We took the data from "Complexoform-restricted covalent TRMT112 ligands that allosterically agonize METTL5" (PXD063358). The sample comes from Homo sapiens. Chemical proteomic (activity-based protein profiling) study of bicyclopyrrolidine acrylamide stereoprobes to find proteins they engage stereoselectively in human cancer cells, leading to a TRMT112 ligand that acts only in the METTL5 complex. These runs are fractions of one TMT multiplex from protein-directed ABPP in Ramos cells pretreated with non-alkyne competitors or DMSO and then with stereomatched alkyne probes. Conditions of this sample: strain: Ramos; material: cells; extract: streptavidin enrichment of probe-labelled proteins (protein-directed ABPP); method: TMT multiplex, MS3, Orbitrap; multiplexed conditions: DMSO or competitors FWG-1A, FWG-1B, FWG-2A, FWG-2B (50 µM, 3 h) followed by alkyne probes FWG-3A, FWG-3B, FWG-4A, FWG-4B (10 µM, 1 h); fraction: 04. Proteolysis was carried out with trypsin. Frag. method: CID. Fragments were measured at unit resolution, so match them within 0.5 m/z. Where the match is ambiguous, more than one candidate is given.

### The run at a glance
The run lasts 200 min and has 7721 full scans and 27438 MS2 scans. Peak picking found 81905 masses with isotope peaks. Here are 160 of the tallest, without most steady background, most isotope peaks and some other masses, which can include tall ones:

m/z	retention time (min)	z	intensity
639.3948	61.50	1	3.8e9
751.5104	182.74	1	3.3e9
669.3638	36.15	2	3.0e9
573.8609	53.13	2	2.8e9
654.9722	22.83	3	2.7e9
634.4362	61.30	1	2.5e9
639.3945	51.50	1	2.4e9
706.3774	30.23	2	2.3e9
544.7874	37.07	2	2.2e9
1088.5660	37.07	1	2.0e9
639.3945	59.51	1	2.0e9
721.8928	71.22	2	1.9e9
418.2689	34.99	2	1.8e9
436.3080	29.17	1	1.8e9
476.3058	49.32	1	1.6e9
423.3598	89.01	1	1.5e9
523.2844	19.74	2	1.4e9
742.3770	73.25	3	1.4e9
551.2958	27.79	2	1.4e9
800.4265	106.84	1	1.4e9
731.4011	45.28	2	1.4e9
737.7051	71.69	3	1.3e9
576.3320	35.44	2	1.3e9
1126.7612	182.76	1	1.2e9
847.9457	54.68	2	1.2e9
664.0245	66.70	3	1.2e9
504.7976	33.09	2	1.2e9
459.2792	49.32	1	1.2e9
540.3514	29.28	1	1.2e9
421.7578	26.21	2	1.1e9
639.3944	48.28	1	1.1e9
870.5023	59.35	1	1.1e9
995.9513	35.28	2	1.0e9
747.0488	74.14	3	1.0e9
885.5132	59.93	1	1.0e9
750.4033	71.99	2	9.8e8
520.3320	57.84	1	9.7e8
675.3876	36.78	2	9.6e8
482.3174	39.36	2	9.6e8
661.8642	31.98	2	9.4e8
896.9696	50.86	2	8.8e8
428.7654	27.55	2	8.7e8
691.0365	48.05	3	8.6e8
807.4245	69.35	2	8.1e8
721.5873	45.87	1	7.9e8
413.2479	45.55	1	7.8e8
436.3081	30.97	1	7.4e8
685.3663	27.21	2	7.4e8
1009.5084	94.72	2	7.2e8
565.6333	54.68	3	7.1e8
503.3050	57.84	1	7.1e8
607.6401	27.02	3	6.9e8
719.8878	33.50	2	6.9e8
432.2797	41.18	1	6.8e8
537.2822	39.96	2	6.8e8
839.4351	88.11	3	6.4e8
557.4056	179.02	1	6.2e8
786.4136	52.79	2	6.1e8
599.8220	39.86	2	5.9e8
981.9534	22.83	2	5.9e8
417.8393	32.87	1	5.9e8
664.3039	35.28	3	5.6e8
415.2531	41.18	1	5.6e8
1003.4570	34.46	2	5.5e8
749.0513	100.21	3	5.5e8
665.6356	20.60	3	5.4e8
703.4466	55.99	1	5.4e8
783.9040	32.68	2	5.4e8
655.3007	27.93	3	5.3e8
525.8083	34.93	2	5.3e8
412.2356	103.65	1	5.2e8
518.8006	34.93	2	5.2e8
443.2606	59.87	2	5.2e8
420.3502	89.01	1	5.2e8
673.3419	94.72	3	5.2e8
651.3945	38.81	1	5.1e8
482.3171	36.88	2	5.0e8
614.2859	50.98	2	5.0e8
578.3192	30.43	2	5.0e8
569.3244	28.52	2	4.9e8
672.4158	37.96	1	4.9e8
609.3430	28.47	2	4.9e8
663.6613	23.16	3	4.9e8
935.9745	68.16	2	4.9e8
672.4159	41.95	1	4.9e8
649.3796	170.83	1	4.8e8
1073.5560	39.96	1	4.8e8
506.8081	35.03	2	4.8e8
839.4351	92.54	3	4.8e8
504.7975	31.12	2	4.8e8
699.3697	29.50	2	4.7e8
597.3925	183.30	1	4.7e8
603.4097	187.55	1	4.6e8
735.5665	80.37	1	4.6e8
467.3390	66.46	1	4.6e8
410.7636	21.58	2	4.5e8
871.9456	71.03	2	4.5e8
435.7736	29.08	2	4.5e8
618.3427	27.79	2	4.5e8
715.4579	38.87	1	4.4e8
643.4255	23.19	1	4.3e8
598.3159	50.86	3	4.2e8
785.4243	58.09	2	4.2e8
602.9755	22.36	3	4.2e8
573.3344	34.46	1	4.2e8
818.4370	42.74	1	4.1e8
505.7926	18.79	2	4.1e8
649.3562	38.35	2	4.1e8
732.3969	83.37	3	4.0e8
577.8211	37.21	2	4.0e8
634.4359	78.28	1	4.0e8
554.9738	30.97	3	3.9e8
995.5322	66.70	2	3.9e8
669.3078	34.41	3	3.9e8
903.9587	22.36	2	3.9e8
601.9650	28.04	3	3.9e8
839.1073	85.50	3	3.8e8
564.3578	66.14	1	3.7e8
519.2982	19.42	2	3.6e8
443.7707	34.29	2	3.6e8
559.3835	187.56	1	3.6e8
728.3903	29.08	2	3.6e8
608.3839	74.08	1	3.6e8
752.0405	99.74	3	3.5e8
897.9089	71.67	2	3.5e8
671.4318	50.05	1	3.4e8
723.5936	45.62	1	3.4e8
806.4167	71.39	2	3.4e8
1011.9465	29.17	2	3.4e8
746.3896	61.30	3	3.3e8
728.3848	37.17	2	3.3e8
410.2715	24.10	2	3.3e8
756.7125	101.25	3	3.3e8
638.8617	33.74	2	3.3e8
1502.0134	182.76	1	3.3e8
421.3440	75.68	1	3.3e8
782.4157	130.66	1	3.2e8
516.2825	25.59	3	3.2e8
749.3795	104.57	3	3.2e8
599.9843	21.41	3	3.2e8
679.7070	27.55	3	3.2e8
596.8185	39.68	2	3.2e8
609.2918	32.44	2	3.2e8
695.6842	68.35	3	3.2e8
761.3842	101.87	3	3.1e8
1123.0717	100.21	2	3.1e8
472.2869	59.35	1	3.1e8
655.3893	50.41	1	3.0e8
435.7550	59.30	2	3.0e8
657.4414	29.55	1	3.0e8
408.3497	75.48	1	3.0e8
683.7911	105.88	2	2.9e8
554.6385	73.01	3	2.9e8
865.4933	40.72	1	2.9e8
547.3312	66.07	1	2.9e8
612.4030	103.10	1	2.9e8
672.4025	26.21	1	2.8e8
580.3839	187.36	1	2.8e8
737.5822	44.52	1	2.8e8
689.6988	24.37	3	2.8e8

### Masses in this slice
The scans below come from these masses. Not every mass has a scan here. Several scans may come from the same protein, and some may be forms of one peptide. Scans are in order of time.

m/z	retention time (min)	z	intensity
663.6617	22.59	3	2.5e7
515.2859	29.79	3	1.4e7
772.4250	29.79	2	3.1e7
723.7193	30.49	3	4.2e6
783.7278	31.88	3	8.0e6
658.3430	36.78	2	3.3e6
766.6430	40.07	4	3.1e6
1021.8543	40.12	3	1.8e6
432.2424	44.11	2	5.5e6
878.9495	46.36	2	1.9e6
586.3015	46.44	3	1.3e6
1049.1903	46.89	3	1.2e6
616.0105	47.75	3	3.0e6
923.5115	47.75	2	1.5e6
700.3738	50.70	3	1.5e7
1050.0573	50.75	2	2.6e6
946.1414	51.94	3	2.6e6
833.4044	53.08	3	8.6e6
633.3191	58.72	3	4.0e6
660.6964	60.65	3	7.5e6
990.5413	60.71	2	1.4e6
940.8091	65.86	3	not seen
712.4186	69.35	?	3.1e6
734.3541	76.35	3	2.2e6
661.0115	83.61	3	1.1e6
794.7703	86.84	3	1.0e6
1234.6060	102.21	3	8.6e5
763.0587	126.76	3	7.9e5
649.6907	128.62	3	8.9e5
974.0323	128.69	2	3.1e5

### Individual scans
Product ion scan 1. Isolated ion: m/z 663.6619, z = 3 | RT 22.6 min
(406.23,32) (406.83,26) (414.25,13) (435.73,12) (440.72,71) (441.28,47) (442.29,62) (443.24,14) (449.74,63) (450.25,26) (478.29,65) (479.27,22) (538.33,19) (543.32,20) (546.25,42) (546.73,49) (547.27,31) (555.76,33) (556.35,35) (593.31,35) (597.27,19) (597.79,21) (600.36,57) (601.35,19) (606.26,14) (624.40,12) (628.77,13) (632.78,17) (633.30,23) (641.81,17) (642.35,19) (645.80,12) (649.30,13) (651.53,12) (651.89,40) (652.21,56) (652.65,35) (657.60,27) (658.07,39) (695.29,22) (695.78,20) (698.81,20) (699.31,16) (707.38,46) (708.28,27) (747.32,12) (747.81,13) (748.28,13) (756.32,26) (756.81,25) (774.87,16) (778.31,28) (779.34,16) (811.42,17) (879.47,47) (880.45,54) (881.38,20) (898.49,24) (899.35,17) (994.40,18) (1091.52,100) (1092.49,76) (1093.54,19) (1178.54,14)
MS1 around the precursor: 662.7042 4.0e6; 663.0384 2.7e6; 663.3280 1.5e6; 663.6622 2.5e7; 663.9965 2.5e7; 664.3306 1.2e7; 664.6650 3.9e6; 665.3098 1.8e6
Sequence: [TMTpro]-HTGPNSPDTANDGFVR
Confidence: 0.99
Source protein: Heterogeneous nuclear ribonucleoprotein H (HNRNPH1, P31943) (or a close relative)
Fragment ions:
mz,ion
1091.52,y10
1092.49,y10+i
478.29,y4
449.74,b6^2
442.29,b1
600.36,b3
880.45,b6-H2O
546.73,y10^2
879.47,y8
707.38,y6
658.07,parent-H2O^3
593.31,y5
555.76,b8^2
406.23,b5^2
778.31,y7
708.28,y6+i
756.32,b12^2
898.49,b6
479.27,y4+i
695.29,y13^2
543.32,b2
698.81,b11^2
881.38,b6-H2O+i
601.35,b3+i
597.27,b9-H2O^2
994.40,y9
641.81,b10^2
811.42,b5
632.78,b10-H2O^2
899.35,b6+i
779.34,y7+i
606.26,b9^2
1178.54,y11
443.24,b1+i
414.25,a1
747.32,b12-H2O^2

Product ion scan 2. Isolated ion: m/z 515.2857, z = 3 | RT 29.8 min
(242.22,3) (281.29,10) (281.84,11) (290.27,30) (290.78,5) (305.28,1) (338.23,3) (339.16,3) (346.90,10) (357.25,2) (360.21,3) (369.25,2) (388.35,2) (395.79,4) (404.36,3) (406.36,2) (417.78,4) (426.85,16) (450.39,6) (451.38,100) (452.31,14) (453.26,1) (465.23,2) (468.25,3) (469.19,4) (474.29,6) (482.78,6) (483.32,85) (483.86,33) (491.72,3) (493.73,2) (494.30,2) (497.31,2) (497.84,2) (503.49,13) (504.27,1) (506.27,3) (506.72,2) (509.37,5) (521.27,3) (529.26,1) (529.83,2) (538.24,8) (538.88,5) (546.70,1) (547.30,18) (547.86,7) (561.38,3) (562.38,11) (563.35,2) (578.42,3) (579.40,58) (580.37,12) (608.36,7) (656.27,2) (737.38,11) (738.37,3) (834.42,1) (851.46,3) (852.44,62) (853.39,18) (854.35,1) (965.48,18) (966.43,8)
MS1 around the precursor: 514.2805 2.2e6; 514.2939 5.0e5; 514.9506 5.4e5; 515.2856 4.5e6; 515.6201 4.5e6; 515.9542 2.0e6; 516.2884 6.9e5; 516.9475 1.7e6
Sequence: [TMTpro]-TDSEDLQK[TMTpro]
Confidence: 0.99
Source protein: Prolyl endopeptidase-like (PREPL, Q4J6C6)
Fragment ions:
mz,ion
451.38,y1
483.32,b6^2
852.44,b5
579.40,y2
290.27,y2^2
547.30,b7^2
853.39,b5+i
965.48,b6
426.85,b5^2
452.31,y1+i
503.49,y6-H2O^2
737.38,b4
562.38,y2-NH3
346.90,y3^2
538.24,b7-H2O^2
966.43,b6+i
608.36,b3
474.29,b6-H2O^2
417.78,b5-H2O^2
404.36,y4^2
738.37,b4+i
521.27,b2
360.21,b4-H2O^2
563.35,y2-NH3+i

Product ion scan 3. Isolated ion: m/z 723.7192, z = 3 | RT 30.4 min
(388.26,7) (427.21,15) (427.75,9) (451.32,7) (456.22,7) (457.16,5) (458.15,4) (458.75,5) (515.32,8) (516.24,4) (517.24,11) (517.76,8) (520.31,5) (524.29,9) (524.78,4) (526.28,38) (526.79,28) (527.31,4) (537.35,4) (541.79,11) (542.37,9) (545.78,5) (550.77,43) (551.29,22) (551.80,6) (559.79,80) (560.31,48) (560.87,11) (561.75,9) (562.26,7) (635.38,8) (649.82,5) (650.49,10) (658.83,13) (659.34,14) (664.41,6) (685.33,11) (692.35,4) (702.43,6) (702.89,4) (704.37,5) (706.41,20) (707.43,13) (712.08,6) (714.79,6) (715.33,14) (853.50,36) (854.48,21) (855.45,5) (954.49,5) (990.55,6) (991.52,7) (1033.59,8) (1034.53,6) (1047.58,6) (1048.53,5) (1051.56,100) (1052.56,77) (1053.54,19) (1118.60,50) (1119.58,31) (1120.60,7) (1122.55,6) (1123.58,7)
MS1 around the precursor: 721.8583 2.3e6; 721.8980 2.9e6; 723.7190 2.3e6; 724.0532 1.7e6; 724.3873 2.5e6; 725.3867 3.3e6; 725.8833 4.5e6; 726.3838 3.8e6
Sequence: SDK[TMTpro]SPDLAPTPAPQSTPR
Confidence: 0.90
Source protein: Eukaryotic translation initiation factor 2A (EIF2A, Q9BY44)
Fragment ions:
mz,ion
1051.56,y10
559.79,b8^2
1052.56,y10+i
1118.60,b8
526.28,y10^2
853.50,y8
1119.58,b8+i
854.48,y8+i
427.21,y8^2
659.34,b10^2
685.33,y6
517.24,y10-H2O^2
524.29,b7^2
635.38,b3
1047.58,b7
1122.55,y11
704.37,b4-H2O
954.49,y9
1048.53,b7+i

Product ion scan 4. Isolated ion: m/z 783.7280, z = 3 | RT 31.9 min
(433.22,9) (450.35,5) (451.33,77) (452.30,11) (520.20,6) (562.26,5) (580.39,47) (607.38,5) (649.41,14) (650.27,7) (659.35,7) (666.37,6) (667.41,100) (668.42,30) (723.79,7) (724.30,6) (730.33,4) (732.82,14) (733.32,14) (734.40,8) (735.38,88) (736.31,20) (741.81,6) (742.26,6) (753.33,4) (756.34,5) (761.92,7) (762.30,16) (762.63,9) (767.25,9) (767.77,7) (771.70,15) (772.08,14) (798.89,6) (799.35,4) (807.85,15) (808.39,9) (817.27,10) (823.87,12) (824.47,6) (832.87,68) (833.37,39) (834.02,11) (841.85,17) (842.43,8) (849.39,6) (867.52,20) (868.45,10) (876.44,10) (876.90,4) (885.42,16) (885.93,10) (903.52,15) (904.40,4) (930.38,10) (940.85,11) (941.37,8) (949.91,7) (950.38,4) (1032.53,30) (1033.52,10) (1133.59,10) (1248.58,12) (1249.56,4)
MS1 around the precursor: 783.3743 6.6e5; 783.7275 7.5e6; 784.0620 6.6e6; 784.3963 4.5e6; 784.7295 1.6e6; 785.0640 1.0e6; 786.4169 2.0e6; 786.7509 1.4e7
Sequence: [TMTpro]-QSSQPAETDSM[Oxidation]SLSEK[TMTpro]
Confidence: 0.99
Source protein: Zinc finger C3HC-type protein 1 (ZC3HC1, Q86WB0)
Fragment ions:
mz,ion
667.41,y3
735.38,b4
451.33,y1
832.87,b13-H2O^2
580.39,y2
1032.53,b7
867.52,y5
736.31,b4+i
841.85,b13^2
885.42,b14^2 or b6-H2O
807.85,y12^2
903.52,b6
649.41,y3-H2O
732.82,b11-H2O^2
1248.58,b9
452.30,y1+i
1133.59,b8
876.44,b14-H2O^2
868.45,y5+i
1033.52,b7+i
433.22,b1
723.79,y10^2
650.27,y3-H2O+i
520.20,b2
798.89,y12-H2O^2
741.81,b11^2
607.38,b3
904.40,b6+i
1249.56,b9+i

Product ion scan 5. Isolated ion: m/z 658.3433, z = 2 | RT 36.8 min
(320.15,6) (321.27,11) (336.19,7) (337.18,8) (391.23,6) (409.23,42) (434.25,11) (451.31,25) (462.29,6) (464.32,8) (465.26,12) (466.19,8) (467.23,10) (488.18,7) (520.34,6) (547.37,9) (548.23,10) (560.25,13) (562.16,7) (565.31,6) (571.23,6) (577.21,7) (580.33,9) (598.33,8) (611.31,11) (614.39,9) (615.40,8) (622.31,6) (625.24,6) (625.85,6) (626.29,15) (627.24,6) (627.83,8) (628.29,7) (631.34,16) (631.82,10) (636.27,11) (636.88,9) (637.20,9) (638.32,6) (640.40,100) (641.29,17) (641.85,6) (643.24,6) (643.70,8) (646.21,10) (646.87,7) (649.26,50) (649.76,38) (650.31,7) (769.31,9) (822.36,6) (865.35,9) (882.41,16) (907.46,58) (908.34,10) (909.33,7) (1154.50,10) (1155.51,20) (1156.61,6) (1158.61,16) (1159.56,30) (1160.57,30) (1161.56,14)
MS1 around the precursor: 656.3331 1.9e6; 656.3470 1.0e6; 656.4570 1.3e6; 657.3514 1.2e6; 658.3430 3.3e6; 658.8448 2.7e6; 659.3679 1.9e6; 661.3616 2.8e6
Sequence: [TMTpro]-EIGTSDFSR
Confidence: 0.90
Source protein: G1/S-specific cyclin-E2 (CCNE2, O96020)
Fragment ions:
mz,ion
907.46,b6
649.26,parent-H2O^2
409.23,y3
882.41,y8
434.25,b1
611.31,y5
908.34,b6+i
769.31,y7
547.37,b2
865.35,y8-NH3
391.23,y3-H2O

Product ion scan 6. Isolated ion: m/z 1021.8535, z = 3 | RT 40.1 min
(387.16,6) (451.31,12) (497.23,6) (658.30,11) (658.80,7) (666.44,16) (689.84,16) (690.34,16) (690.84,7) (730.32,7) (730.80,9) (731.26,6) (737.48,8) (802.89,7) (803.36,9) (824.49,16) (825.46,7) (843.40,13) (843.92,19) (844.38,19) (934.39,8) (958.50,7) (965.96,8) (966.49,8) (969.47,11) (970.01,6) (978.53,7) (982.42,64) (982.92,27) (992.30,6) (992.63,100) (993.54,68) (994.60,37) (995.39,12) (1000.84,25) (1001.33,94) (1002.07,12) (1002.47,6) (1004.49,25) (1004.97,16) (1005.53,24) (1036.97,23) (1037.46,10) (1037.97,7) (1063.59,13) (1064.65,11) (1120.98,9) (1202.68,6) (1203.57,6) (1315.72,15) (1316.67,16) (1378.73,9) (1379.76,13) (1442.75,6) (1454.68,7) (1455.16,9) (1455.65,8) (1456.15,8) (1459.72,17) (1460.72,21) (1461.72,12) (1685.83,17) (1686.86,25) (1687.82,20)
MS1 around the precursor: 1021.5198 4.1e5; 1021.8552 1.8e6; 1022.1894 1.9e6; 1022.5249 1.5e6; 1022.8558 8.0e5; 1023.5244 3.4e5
Sequence: [TMTpro]-ARGPEEEEIGSPEPM[Oxidation]AAPASASQK[TMTpro]
Confidence: 0.90
Source protein: Kinesin-like protein KIF22 (KIF22, Q14807)
Fragment ions:
mz,ion
992.63,y7
1001.33,b16^2
993.54,y7+i
1036.97,b17^2
1459.72,b11
1685.83,b13
666.44,y3
690.34,y11^2
824.49,y5
1315.72,b9
843.40,b13^2
1063.59,y8
451.31,y1
1378.73,y11
803.36,y13^2
1120.98,b19^2
965.96,b15^2
737.48,y4
730.32,b11^2
825.46,y5+i
1202.68,b8
1442.75,b11-NH3

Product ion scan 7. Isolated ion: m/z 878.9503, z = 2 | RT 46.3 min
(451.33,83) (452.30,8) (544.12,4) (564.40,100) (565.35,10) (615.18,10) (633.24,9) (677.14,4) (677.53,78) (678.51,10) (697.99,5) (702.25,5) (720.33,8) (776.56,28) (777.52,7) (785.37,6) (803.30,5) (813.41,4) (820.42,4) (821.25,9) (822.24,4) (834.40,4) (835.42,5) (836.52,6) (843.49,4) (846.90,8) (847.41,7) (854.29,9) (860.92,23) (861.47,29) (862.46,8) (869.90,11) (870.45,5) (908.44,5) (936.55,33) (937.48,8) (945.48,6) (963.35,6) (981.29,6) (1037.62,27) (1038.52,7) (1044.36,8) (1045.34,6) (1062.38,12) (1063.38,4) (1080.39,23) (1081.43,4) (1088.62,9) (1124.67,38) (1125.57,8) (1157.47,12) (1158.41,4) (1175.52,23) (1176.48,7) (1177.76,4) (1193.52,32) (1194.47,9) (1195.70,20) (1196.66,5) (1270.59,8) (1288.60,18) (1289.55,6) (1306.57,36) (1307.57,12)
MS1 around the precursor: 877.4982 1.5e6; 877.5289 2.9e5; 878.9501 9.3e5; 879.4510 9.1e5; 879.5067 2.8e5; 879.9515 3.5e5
Sequence: TEDSEASTC[Carbamidomethyl]VIIK[TMTpro]
Confidence: 0.99
Source protein: Prolyl endopeptidase-like (PREPL, Q4J6C6)
Fragment ions:
mz,ion
564.40,y2
451.33,y1
677.53,y3
1124.67,y7
1306.57,b12
936.55,y5
1193.52,b11
776.56,y4
1037.62,y6
1175.52,b11-H2O
1080.39,b10
1195.70,y8
1288.60,b12-H2O
1062.38,b10-H2O
1307.57,b12+i
869.90,parent-H2O^2
678.51,y3+i
615.18,b6-H2O
565.35,y2+i
633.24,b6
821.25,b8
1194.47,b11+i
452.30,y1+i
937.48,y5+i
1125.57,y7+i
720.33,b7
1176.48,b11-H2O+i
777.52,y4+i
1038.52,y6+i
1289.55,b12-H2O+i
963.35,b9-H2O
981.29,b9
803.30,b8-H2O
1196.66,y8+i
702.25,b7-H2O
1081.43,b10+i
544.12,b5-H2O
1063.38,b10-H2O+i
1177.76,y8-H2O
822.24,b8+i

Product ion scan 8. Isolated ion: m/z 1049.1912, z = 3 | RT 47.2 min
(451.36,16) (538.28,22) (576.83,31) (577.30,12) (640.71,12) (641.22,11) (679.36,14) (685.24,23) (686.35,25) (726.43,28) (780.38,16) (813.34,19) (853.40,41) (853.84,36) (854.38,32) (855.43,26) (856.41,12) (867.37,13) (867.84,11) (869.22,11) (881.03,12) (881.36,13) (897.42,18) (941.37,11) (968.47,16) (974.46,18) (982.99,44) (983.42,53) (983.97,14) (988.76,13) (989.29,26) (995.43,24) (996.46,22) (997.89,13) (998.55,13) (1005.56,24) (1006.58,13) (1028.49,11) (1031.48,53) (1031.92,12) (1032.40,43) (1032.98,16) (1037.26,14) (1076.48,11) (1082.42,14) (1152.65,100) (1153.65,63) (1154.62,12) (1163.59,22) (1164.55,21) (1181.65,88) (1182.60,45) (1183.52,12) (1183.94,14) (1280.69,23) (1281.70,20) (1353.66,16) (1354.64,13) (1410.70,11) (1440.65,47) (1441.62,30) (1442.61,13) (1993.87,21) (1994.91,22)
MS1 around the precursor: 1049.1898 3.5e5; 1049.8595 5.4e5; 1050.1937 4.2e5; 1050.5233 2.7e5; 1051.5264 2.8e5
Sequence: [TMTpro]-DTSATSQSVN[Deamidated]GSPQAEQPSLESTSK[TMTpro]
Confidence: 0.70
Runners-up: [TMTpro]-DTSATSQSVNGSPQAEQ[Deamidated]PSLESTSK[TMTpro] - 0.10; other - 0.20
Source protein: Zinc finger C3HC-type protein 1 (ZC3HC1, Q86WB0)
Fragment ions for the first candidate:
mz,ion
1152.65,y8
1181.65,b9
1153.65,y8+i
983.42,y16^2
1440.65,b12
1182.60,b9+i
853.40,y13^2
576.83,y8^2
1441.62,b12+i
726.43,y4
855.43,y5
995.43,b7
1280.69,y9
1994.91,b17+i
538.28,y2
1163.59,b9-H2O
1993.87,b17
1281.70,y9+i
897.42,y14^2
974.46,y16-NH3^2 or y16-H2O^2
780.38,b5
1353.66,b11
451.36,y1
968.47,y6
1032.98,y17^2
1082.42,b8
1183.94,y20^2
679.36,b4
1037.26,b18-H2O^2
997.89,b17^2
867.37,b6
1354.64,b11+i
856.41,y5+i
869.22,b15^2
1076.48,y18^2

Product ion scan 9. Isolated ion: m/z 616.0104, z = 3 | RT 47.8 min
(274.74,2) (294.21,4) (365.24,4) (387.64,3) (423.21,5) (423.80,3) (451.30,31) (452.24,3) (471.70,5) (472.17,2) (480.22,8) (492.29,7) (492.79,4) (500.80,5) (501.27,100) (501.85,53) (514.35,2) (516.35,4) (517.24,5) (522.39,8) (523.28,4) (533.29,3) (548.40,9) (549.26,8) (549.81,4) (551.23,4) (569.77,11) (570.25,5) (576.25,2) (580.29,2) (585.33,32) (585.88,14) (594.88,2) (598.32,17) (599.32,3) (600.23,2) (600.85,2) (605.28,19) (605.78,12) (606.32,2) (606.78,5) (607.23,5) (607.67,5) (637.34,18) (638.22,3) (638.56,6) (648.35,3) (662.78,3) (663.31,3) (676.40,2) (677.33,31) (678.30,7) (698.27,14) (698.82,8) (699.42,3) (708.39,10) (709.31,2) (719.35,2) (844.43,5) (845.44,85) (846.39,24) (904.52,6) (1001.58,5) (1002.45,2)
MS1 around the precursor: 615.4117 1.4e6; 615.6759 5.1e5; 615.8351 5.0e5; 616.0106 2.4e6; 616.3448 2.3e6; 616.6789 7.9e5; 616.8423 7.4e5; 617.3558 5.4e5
Sequence: [TMTpro]-DDAAPAPPVADAK[TMTpro]
Confidence: 0.99
Source protein: A-kinase anchor protein 1, mitochondrial (AKAP1, Q92667)
Fragment ions:
mz,ion
501.27,y7^2
845.44,b6
585.33,y9^2
451.30,y1
677.33,b4
846.39,b6+i
605.28,b10^2
637.34,y3
698.27,b12^2
569.77,b9^2
708.39,y4
522.39,y2
678.30,b4+i
904.52,y6
1001.58,y7
423.21,b6^2
517.24,b2-H2O
471.70,b7^2
523.28,y2+i
662.78,b11^2
638.22,y3+i
452.24,y1+i
709.31,y4+i
1002.45,y7+i

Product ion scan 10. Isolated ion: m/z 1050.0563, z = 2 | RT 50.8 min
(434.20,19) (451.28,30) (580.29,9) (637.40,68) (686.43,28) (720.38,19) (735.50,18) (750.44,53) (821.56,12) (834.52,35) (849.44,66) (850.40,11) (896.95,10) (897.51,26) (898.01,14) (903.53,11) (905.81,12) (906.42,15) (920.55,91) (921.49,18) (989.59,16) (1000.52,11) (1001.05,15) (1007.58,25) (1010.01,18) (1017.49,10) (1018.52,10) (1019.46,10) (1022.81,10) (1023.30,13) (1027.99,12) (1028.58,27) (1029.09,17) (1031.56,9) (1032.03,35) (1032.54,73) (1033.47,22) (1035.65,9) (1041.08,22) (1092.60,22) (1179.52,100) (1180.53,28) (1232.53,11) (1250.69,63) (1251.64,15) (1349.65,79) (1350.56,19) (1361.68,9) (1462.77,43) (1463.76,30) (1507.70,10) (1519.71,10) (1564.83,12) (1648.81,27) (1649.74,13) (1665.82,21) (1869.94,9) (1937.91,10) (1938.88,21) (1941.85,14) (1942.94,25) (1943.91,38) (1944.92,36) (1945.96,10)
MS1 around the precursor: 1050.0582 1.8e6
Sequence: [TMTpro]-ETGGAEGTGDAVLGEK[TMTpro]
Confidence: 0.99
Source protein: A-kinase anchor protein 1, mitochondrial (AKAP1, Q92667)
Fragment ions:
mz,ion
1179.52,b10
920.55,y6
1349.65,b12
637.40,y3
849.44,b6 or y5
1250.69,y10
750.44,y4
1462.77,b13
1463.76,b13+i
451.28,y1
1180.53,b10+i
1648.81,b15
1007.58,b8
1092.60,y8
1041.08,parent-H2O^2
1665.82,y15
1350.56,b12+i
720.38,b5
434.20,b1
921.49,y6+i
1251.64,y10+i
906.42,b7
1649.74,b15+i
1564.83,y14
903.53,y6-NH3
1232.53,b11-H2O
1507.70,y13
1018.52,y7-NH3
1519.71,b14
580.29,y2
1361.68,y11-H2O
1035.65,y7

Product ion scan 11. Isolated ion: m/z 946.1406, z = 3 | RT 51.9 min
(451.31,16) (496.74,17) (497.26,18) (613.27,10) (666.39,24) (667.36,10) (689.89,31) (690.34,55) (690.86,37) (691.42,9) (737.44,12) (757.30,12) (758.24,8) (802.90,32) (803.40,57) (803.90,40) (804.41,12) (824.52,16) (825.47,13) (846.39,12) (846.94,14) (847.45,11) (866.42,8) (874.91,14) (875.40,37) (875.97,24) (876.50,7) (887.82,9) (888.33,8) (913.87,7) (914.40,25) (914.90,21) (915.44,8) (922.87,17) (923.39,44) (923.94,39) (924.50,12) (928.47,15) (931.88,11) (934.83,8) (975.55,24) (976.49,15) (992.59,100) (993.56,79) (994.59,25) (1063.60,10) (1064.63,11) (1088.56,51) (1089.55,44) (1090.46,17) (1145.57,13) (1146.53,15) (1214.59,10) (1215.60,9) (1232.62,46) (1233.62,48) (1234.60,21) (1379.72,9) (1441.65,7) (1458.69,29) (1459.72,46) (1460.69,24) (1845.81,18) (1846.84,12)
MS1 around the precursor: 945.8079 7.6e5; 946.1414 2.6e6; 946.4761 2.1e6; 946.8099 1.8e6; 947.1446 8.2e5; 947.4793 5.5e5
Compared with scan 6, the neutral mass is about 227.14 Da lighter. The peaks in common include scan 6's y1, y3, y4, y5, y7, y8, y11^2 and y13^2. Moved by the same mass, divided by the ion's charge: scan 6's b9 to 1088.56 (b7 here), b11 to 1232.62 (b9 here), b13 to 1458.69 (b11 here), b16^2 to 887.82 (b14^2 here), b17^2 to 923.39 (b15^2 here).
Sequence: [TMTpro]-GPEEEEIGSPEPM[Oxidation]AAPASASQK[TMTpro]
Confidence: 0.99
Source protein: Kinesin-like protein KIF22 (KIF22, Q14807)
Fragment ions:
mz,ion
992.59,y7
993.56,y7+i
803.40,y13^2
690.34,y11^2
1088.56,b7
1232.62,b9
1089.55,b7+i
923.39,b15^2
875.40,y15^2
1458.69,b11
975.55,b6 or y7-NH3
666.39,y3
496.74,y7^2
451.31,y1
824.52,y5
1145.57,b8
846.39,b5
737.44,y4
931.88,y16^2
1063.60,y8
1214.59,b9-H2O
667.36,y3+i
1215.60,b9-H2O+i
887.82,b14^2
913.87,b15-H2O^2
1441.65,b11-NH3

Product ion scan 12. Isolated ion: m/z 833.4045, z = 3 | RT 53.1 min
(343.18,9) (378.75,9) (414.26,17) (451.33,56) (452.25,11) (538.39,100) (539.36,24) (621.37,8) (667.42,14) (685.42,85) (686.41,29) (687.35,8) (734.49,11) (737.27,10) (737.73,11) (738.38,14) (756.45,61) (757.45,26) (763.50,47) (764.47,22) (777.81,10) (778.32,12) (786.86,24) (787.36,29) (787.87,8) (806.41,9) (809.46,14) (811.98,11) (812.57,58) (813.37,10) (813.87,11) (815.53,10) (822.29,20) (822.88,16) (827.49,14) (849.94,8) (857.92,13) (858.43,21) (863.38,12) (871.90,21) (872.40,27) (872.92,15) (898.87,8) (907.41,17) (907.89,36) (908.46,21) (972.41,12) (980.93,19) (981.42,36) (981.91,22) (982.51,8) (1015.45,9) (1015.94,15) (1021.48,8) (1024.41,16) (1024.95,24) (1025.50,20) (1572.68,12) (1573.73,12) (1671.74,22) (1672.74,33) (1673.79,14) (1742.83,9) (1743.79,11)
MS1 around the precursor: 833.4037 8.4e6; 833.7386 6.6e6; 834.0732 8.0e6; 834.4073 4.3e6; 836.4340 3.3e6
Sequence: VTGEADVEFATHEDAVAAM[Oxidation]SK[TMTpro]
Confidence: 0.90
Source protein: Heterogeneous nuclear ribonucleoprotein H (HNRNPH1, P31943)
Fragment ions:
mz,ion
538.39,y2
685.42,y3
756.45,y4
451.33,y1
907.89,b18^2
981.42,b19^2
686.41,y3+i
757.45,y4+i
539.36,y2+i
1024.95,b20^2
786.86,b15^2
1671.74,b16
871.90,b17^2
908.46,y6-H2O
414.26,y5^2
809.46,y5-H2O
827.49,y5
738.38,y4-H2O
667.42,y3-H2O
1573.73,b15+i
1572.68,b15
1743.79,b17+i
452.25,y1+i
777.81,b15-H2O^2
1015.45,b20-H2O^2
1742.83,b17
343.18,y3^2
378.75,y4^2
621.37,y9^2
1021.48,y16^2

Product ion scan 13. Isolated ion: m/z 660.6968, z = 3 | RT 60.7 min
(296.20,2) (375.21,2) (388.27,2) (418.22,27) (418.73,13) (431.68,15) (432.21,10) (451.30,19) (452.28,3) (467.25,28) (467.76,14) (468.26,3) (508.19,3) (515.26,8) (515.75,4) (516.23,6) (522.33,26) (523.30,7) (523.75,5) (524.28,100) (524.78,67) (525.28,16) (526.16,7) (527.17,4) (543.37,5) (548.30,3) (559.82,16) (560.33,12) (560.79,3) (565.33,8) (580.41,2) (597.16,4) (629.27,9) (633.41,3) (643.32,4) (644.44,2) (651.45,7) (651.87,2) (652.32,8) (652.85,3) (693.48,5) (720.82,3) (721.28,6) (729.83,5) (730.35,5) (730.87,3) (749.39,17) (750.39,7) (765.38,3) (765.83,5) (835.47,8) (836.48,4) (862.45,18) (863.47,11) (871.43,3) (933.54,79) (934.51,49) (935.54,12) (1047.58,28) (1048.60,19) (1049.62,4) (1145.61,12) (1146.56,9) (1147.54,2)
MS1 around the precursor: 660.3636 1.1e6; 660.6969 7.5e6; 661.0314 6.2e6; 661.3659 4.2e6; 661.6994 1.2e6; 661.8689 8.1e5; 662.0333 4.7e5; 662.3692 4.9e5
Sequence: [TMTpro]-SVEEIAPDPSEAK[TMTpro]
Confidence: 0.99
Source protein: E3 ubiquitin-protein ligase RAD18 (RAD18, Q9NS91)
Fragment ions:
mz,ion
524.28,y7^2
933.54,b6
934.51,b6+i
1047.58,y7
418.22,y5^2
522.33,y2
451.30,y1
1048.60,y7+i
862.45,b5
749.39,b4
559.82,y8^2
467.76,b6^2
1145.61,b8
863.47,b5+i
1146.56,b8+i
835.47,y5
523.30,y2+i
651.45,y3
750.39,b4+i
729.83,b11^2
836.48,y5+i
765.38,b12^2
452.28,y1+i
633.41,y3-H2O
720.82,b11-H2O^2

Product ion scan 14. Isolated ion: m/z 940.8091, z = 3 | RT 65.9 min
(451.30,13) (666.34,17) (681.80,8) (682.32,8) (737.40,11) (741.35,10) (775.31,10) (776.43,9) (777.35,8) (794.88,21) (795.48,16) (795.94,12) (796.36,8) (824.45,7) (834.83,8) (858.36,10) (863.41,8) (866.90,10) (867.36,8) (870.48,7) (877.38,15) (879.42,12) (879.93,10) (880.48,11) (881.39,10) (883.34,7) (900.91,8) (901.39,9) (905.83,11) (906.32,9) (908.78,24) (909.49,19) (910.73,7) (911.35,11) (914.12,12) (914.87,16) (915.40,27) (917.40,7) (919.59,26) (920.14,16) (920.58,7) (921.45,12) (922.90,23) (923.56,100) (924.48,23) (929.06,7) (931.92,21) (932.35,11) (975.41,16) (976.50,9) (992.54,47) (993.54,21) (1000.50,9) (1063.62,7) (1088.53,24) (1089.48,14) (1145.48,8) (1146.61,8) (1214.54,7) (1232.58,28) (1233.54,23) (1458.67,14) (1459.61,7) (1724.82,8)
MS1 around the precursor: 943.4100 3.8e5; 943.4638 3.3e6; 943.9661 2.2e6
Compared with scan 11, the neutral mass is about 15.99 Da lighter. Recurring here: that scan's b9, b11, y1, y3, y4, y5, y7 and y8. Shifted by that mass, divided by the ion's charge: scan 11's b14^2 to 879.42, b15^2 to 915.40, y11^2 to 682.32, y15^2 to 866.90, y16^2 to 923.56.
Sequence: [TMTpro]-GPEEEEIGSPEPMAAPASASQK[TMTpro]
Confidence: 0.99
Source protein: Kinesin-like protein KIF22 (KIF22, Q14807)
Fragment ions:
mz,ion
923.56,y16^2
992.54,y7
1232.58,b9
915.40,b15^2
1088.53,b7
1233.54,b9+i
993.54,y7+i
794.88,y13^2
666.34,y3
975.41,b6
1458.67,b11
1089.48,b7+i
451.30,y1
879.42,b14^2
737.40,y4
866.90,y15^2
976.50,b6+i
1145.48,b8
682.32,y11^2
834.83,b13-H2O^2
870.48,b14-H2O^2
1459.61,b11+i
824.45,y5
1214.54,b9-H2O
1063.62,y8

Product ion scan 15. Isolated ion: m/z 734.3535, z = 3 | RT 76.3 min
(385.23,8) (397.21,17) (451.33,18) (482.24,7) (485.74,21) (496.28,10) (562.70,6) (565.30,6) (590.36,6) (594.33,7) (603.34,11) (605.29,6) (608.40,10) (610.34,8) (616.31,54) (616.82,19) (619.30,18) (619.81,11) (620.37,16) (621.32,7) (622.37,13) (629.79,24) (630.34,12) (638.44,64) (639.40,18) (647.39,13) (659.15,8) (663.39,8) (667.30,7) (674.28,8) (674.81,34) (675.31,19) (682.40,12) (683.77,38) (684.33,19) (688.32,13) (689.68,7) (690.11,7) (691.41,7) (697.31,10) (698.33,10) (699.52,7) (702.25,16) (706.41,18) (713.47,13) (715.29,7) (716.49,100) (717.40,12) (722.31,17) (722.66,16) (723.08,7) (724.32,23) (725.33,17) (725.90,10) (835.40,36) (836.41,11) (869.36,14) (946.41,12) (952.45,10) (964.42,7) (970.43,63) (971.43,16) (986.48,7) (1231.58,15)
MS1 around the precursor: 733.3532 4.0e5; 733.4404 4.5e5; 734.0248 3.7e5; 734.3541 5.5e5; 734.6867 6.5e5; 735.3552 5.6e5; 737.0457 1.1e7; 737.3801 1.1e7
Sequence: [TMTpro]-SM[Oxidation]GTGDTPGLEVPSS[Phospho]PLR
Confidence: 0.80
Runners-up: [TMTpro]-SM[Oxidation]GTGDTPGLEVPS[Phospho]SPLR - 0.15
Source protein: Zinc finger C3HC-type protein 1 (ZC3HC1, Q86WB0)
Fragment ions for the first candidate:
mz,ion
638.44,y6-H3PO4
970.43,b7
616.31,y11^2
683.77,b11^2
835.40,y7
674.81,b11-H2O^2
724.32,y13^2 or b12-H2O^2
619.30,b10^2
971.43,b7+i
1231.58,y11
869.36,b6
946.41,y8-H2O
836.41,y7+i
952.45,b7-H2O
697.31,b4
385.23,y3
610.34,b10-H2O^2
964.42,y8
715.29,y13-H2O^2
562.70,b9^2

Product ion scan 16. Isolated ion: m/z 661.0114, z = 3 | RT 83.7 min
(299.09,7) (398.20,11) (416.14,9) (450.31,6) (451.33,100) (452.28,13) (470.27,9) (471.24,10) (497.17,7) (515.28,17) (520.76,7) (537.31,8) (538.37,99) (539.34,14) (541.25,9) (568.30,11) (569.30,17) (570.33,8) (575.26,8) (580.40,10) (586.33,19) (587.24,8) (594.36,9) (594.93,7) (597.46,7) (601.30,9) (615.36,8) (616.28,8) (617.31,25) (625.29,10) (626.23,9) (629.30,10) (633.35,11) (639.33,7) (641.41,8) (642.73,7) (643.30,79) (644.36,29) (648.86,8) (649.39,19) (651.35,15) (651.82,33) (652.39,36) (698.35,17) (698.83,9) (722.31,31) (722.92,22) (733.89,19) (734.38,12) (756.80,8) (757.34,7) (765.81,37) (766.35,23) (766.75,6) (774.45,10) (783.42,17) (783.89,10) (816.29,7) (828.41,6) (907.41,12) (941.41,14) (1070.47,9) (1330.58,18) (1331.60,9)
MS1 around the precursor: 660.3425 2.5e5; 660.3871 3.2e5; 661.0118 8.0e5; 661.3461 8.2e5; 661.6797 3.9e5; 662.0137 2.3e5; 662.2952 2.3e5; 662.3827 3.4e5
Sequence: NDSVVAGGGAIEMELSK[TMTpro]
Confidence: 0.99
Source protein: T-complex protein 1 subunit eta (CCT7, Q99832)
Fragment ions:
mz,ion
451.33,y1
538.37,y2
643.30,b7
765.81,b16^2
722.31,b15^2
644.36,b7+i
733.89,y12^2
586.33,b6
1330.58,b14
515.28,b5
783.42,y13^2
569.30,b6-NH3
698.35,y11^2
651.35,y3
539.34,y2+i
941.41,b11
452.28,y1+i
398.20,b4-H2O
568.30,b6-H2O
471.24,b11^2
625.29,b7-H2O
774.45,y13-H2O^2
601.30,b13^2
416.14,b4
1070.47,b12
1331.60,b14+i
587.24,b6+i
615.36,a7
641.41,y9^2
570.33,b6-NH3+i
756.80,b16-H2O^2
757.34,b9
520.76,y6^2
497.17,b5-H2O
299.09,b3-H2O
828.41,b10

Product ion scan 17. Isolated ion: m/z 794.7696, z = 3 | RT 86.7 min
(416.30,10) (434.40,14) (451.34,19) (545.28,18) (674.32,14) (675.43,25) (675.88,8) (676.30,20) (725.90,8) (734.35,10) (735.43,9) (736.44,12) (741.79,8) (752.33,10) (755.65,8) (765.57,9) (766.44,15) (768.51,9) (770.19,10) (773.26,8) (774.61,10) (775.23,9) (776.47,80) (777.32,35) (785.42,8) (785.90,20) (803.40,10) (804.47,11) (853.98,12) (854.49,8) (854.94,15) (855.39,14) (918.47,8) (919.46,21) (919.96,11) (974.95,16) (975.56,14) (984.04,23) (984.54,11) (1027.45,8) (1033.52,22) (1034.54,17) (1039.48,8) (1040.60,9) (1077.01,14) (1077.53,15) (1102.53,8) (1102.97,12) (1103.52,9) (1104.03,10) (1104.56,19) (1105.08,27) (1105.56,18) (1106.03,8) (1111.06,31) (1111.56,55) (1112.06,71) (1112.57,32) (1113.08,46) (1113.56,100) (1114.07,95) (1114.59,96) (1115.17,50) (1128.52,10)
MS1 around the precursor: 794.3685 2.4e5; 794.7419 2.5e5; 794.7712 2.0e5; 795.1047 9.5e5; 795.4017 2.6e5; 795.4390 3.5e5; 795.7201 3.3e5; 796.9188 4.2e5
Sequence: [TMTpro]-ELEQLK[TMTpro]TEEEELQR
Confidence: 0.99
Source protein: Outer kinetochore KNL1 complex subunit KNL1 (KNL1, Q8NG31)
Fragment ions:
mz,ion
675.43,b6^2
984.04,b11^2
1033.52,y8
919.46,b10^2
1104.56,b13^2
545.28,y4
1034.54,y8+i
974.95,y13^2 or b11-H2O^2
854.94,b9^2
674.32,y5
434.40,b1
853.98,y11^2
804.47,b4
416.30,y3
803.40,y6
1040.60,b12^2
785.42,y6-H2O
725.90,b7^2
918.47,y12^2

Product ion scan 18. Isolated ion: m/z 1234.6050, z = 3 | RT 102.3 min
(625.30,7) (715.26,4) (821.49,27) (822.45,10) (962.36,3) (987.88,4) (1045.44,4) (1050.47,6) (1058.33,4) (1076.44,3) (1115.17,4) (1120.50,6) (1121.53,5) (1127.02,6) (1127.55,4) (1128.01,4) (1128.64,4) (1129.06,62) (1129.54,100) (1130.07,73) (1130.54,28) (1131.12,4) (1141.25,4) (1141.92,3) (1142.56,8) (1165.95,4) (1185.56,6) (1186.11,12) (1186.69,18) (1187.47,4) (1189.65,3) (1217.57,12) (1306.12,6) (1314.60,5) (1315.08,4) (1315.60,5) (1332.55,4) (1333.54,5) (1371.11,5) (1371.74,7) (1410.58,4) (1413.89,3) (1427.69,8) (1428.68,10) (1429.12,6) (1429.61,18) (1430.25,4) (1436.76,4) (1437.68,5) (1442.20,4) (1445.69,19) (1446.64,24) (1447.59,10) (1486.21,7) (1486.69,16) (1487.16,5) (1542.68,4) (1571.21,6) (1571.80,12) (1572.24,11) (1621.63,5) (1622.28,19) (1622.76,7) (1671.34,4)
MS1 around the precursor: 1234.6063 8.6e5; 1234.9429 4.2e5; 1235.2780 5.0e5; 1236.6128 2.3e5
Sequence: NC[Carbamidomethyl]SVTGIDDLEQIPADTTDINHLETQPVSSK[TMTpro]
Confidence: 0.99
Source protein: Outer kinetochore KNL1 complex subunit KNL1 (KNL1, Q8NG31)
Fragment ions:
mz,ion
1129.54,y18^2
821.49,y5
1445.69,b13
1429.61,y10
1186.11,y19^2
1428.68,b13-NH3 or y23^2
822.45,y5+i
1427.69,b13-H2O
625.30,y3
1050.47,y7
1315.60,b12-NH3
1332.55,b12
1542.68,b14
962.36,b9

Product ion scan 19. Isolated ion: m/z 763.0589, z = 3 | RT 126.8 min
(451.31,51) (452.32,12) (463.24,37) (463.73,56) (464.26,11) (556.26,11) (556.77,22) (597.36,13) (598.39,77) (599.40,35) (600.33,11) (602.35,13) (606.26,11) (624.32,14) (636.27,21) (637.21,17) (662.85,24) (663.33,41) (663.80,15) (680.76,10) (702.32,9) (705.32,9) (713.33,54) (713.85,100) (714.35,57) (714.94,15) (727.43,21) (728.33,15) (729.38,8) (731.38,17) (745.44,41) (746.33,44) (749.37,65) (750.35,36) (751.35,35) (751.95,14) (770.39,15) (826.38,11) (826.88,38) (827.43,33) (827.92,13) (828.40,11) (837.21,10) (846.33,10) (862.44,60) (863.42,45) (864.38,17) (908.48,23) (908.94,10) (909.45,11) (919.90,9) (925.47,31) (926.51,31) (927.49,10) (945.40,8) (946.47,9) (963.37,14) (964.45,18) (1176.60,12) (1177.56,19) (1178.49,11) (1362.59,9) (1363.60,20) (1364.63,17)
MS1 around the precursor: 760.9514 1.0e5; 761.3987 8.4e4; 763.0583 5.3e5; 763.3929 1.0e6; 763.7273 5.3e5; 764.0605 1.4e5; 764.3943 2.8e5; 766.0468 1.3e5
Sequence: DDELYILTNVGEPTEFK[TMTpro]
Confidence: 0.99
Source protein: Prolyl endopeptidase-like (PREPL, Q4J6C6)
Fragment ions:
mz,ion
713.85,y10^2
598.39,y2
749.37,b6
862.44,b7
451.31,y1
663.33,y9^2
826.88,y12^2
463.24,y5^2
750.35,b6+i
599.40,y2+i
925.47,y5
908.48,y5-NH3 or y13^2
636.27,b5
727.43,y3
964.45,y14^2
731.38,b6-H2O
770.39,y11^2
963.37,b8
452.32,y1+i
1176.60,b10
556.26,y7^2
1362.59,b12

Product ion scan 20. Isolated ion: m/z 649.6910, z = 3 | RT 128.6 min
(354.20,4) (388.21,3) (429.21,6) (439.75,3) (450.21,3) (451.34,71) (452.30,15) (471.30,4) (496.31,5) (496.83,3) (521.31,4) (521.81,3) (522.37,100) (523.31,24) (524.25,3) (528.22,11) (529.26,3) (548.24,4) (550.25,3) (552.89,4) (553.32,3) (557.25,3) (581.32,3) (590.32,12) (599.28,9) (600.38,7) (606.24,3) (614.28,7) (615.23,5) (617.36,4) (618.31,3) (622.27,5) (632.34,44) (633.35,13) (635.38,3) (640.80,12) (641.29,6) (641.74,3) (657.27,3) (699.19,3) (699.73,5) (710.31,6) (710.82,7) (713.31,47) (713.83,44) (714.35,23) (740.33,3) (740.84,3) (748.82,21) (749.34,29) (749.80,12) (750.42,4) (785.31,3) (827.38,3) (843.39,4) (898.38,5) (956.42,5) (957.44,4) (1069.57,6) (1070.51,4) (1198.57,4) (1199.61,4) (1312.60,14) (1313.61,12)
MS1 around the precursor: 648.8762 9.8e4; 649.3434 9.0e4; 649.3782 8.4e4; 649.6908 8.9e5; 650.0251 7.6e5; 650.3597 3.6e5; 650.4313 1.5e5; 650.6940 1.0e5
Sequence: AEVEVADELLENLAK[TMTpro]
Confidence: 0.99
Source protein: Golgi to ER traffic protein 4 homolog (GET4, Q7L5D6)
Fragment ions:
mz,ion
522.37,y2
451.34,y1
713.31,b13^2
523.31,y2+i
748.82,b14^2
452.30,y1+i
1312.60,b12
1313.61,b12+i
528.22,b5
599.28,b6
429.21,b4
1069.57,b10
496.31,y6^2
956.42,b9
552.89,y7^2
1198.57,b11
1070.51,b10+i
843.39,b8
529.26,b5+i
439.75,y5^2
581.32,b6-H2O
635.38,y3

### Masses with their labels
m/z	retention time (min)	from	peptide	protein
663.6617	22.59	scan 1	[TMTpro]-HTGPNSPDTANDGFVR	HNRNPH1 (or a close relative)
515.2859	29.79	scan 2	[TMTpro]-TDSEDLQK[TMTpro]	PREPL
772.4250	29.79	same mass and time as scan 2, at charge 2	[TMTpro]-TDSEDLQK[TMTpro]	PREPL
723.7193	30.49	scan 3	SDK[TMTpro]SPDLAPTPAPQSTPR	EIF2A
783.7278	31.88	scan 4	[TMTpro]-QSSQPAETDSM[Oxidation]SLSEK[TMTpro]	ZC3HC1
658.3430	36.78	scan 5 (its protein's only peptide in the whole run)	[TMTpro]-EIGTSDFSR	CCNE2 (rests on one peptide)
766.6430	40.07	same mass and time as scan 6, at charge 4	[TMTpro]-ARGPEEEEIGSPEPM[Oxidation]AAPASASQK[TMTpro]	KIF22
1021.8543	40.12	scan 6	[TMTpro]-ARGPEEEEIGSPEPM[Oxidation]AAPASASQK[TMTpro]	KIF22
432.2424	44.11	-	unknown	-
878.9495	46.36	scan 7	TEDSEASTC[Carbamidomethyl]VIIK[TMTpro]	PREPL
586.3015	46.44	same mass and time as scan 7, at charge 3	TEDSEASTC[Carbamidomethyl]VIIK[TMTpro]	PREPL
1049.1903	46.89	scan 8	[TMTpro]-DTSATSQSVN[Deamidated]GSPQAEQPSLESTSK[TMTpro] (site uncertain)	ZC3HC1
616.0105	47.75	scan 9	[TMTpro]-DDAAPAPPVADAK[TMTpro]	AKAP1
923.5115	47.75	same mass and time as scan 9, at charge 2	[TMTpro]-DDAAPAPPVADAK[TMTpro]	AKAP1
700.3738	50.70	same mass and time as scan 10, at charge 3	[TMTpro]-ETGGAEGTGDAVLGEK[TMTpro]	AKAP1
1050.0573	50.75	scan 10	[TMTpro]-ETGGAEGTGDAVLGEK[TMTpro]	AKAP1
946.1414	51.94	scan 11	[TMTpro]-GPEEEEIGSPEPM[Oxidation]AAPASASQK[TMTpro]	KIF22
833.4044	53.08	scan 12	VTGEADVEFATHEDAVAAM[Oxidation]SK[TMTpro]	HNRNPH1
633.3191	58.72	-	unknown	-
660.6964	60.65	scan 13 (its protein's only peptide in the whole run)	[TMTpro]-SVEEIAPDPSEAK[TMTpro]	RAD18 (rests on one peptide)
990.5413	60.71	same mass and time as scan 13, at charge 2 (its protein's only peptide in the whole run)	[TMTpro]-SVEEIAPDPSEAK[TMTpro]	RAD18 (rests on one peptide)
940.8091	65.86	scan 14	[TMTpro]-GPEEEEIGSPEPMAAPASASQK[TMTpro]	KIF22
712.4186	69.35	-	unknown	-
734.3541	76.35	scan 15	[TMTpro]-SM[Oxidation]GTGDTPGLEVPSS[Phospho]PLR (site uncertain)	ZC3HC1
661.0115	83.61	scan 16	NDSVVAGGGAIEMELSK[TMTpro]	CCT7
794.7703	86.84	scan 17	[TMTpro]-ELEQLK[TMTpro]TEEEELQR	KNL1
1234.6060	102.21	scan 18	NC[Carbamidomethyl]SVTGIDDLEQIPADTTDINHLETQPVSSK[TMTpro]	KNL1
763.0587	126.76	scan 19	DDELYILTNVGEPTEFK[TMTpro]	PREPL
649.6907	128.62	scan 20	AEVEVADELLENLAK[TMTpro]	GET4
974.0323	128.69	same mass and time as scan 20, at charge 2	AEVEVADELLENLAK[TMTpro]	GET4

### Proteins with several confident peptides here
- Scans 1 and 12: 2 peptides of Heterogeneous nuclear ribonucleoprotein H (HNRNPH1, P31943). These scans cover residues 99-114 and 327-347 of its 449 residues. 1 of the peptides could also come from a close relative.
- Scans 2, 7 and 19: 3 peptides of Prolyl endopeptidase-like (PREPL, Q4J6C6). These scans cover residues 176-188, 307-323 and 464-471 of its 727 residues.
- Scans 4, 8 and 15: 3 peptides of Zinc finger C3HC-type protein 1 (ZC3HC1, Q86WB0). These scans cover residues 51-75, 381-398 and 470-485 of its 502 residues.
- Scans 6, 11 and 14: 2 peptides of Kinesin-like protein KIF22 (KIF22, Q14807). These scans cover residues 402-425 of its 665 residues.
- Scans 9 and 10: 2 peptides of A-kinase anchor protein 1, mitochondrial (AKAP1, Q92667). These scans cover residues 198-213 and 282-294 of its 903 residues.
- Scans 17 and 18: 2 peptides of Outer kinetochore KNL1 complex subunit KNL1 (KNL1, Q8NG31). These scans cover residues 1688-1718 and 2084-2097 of its 2342 residues.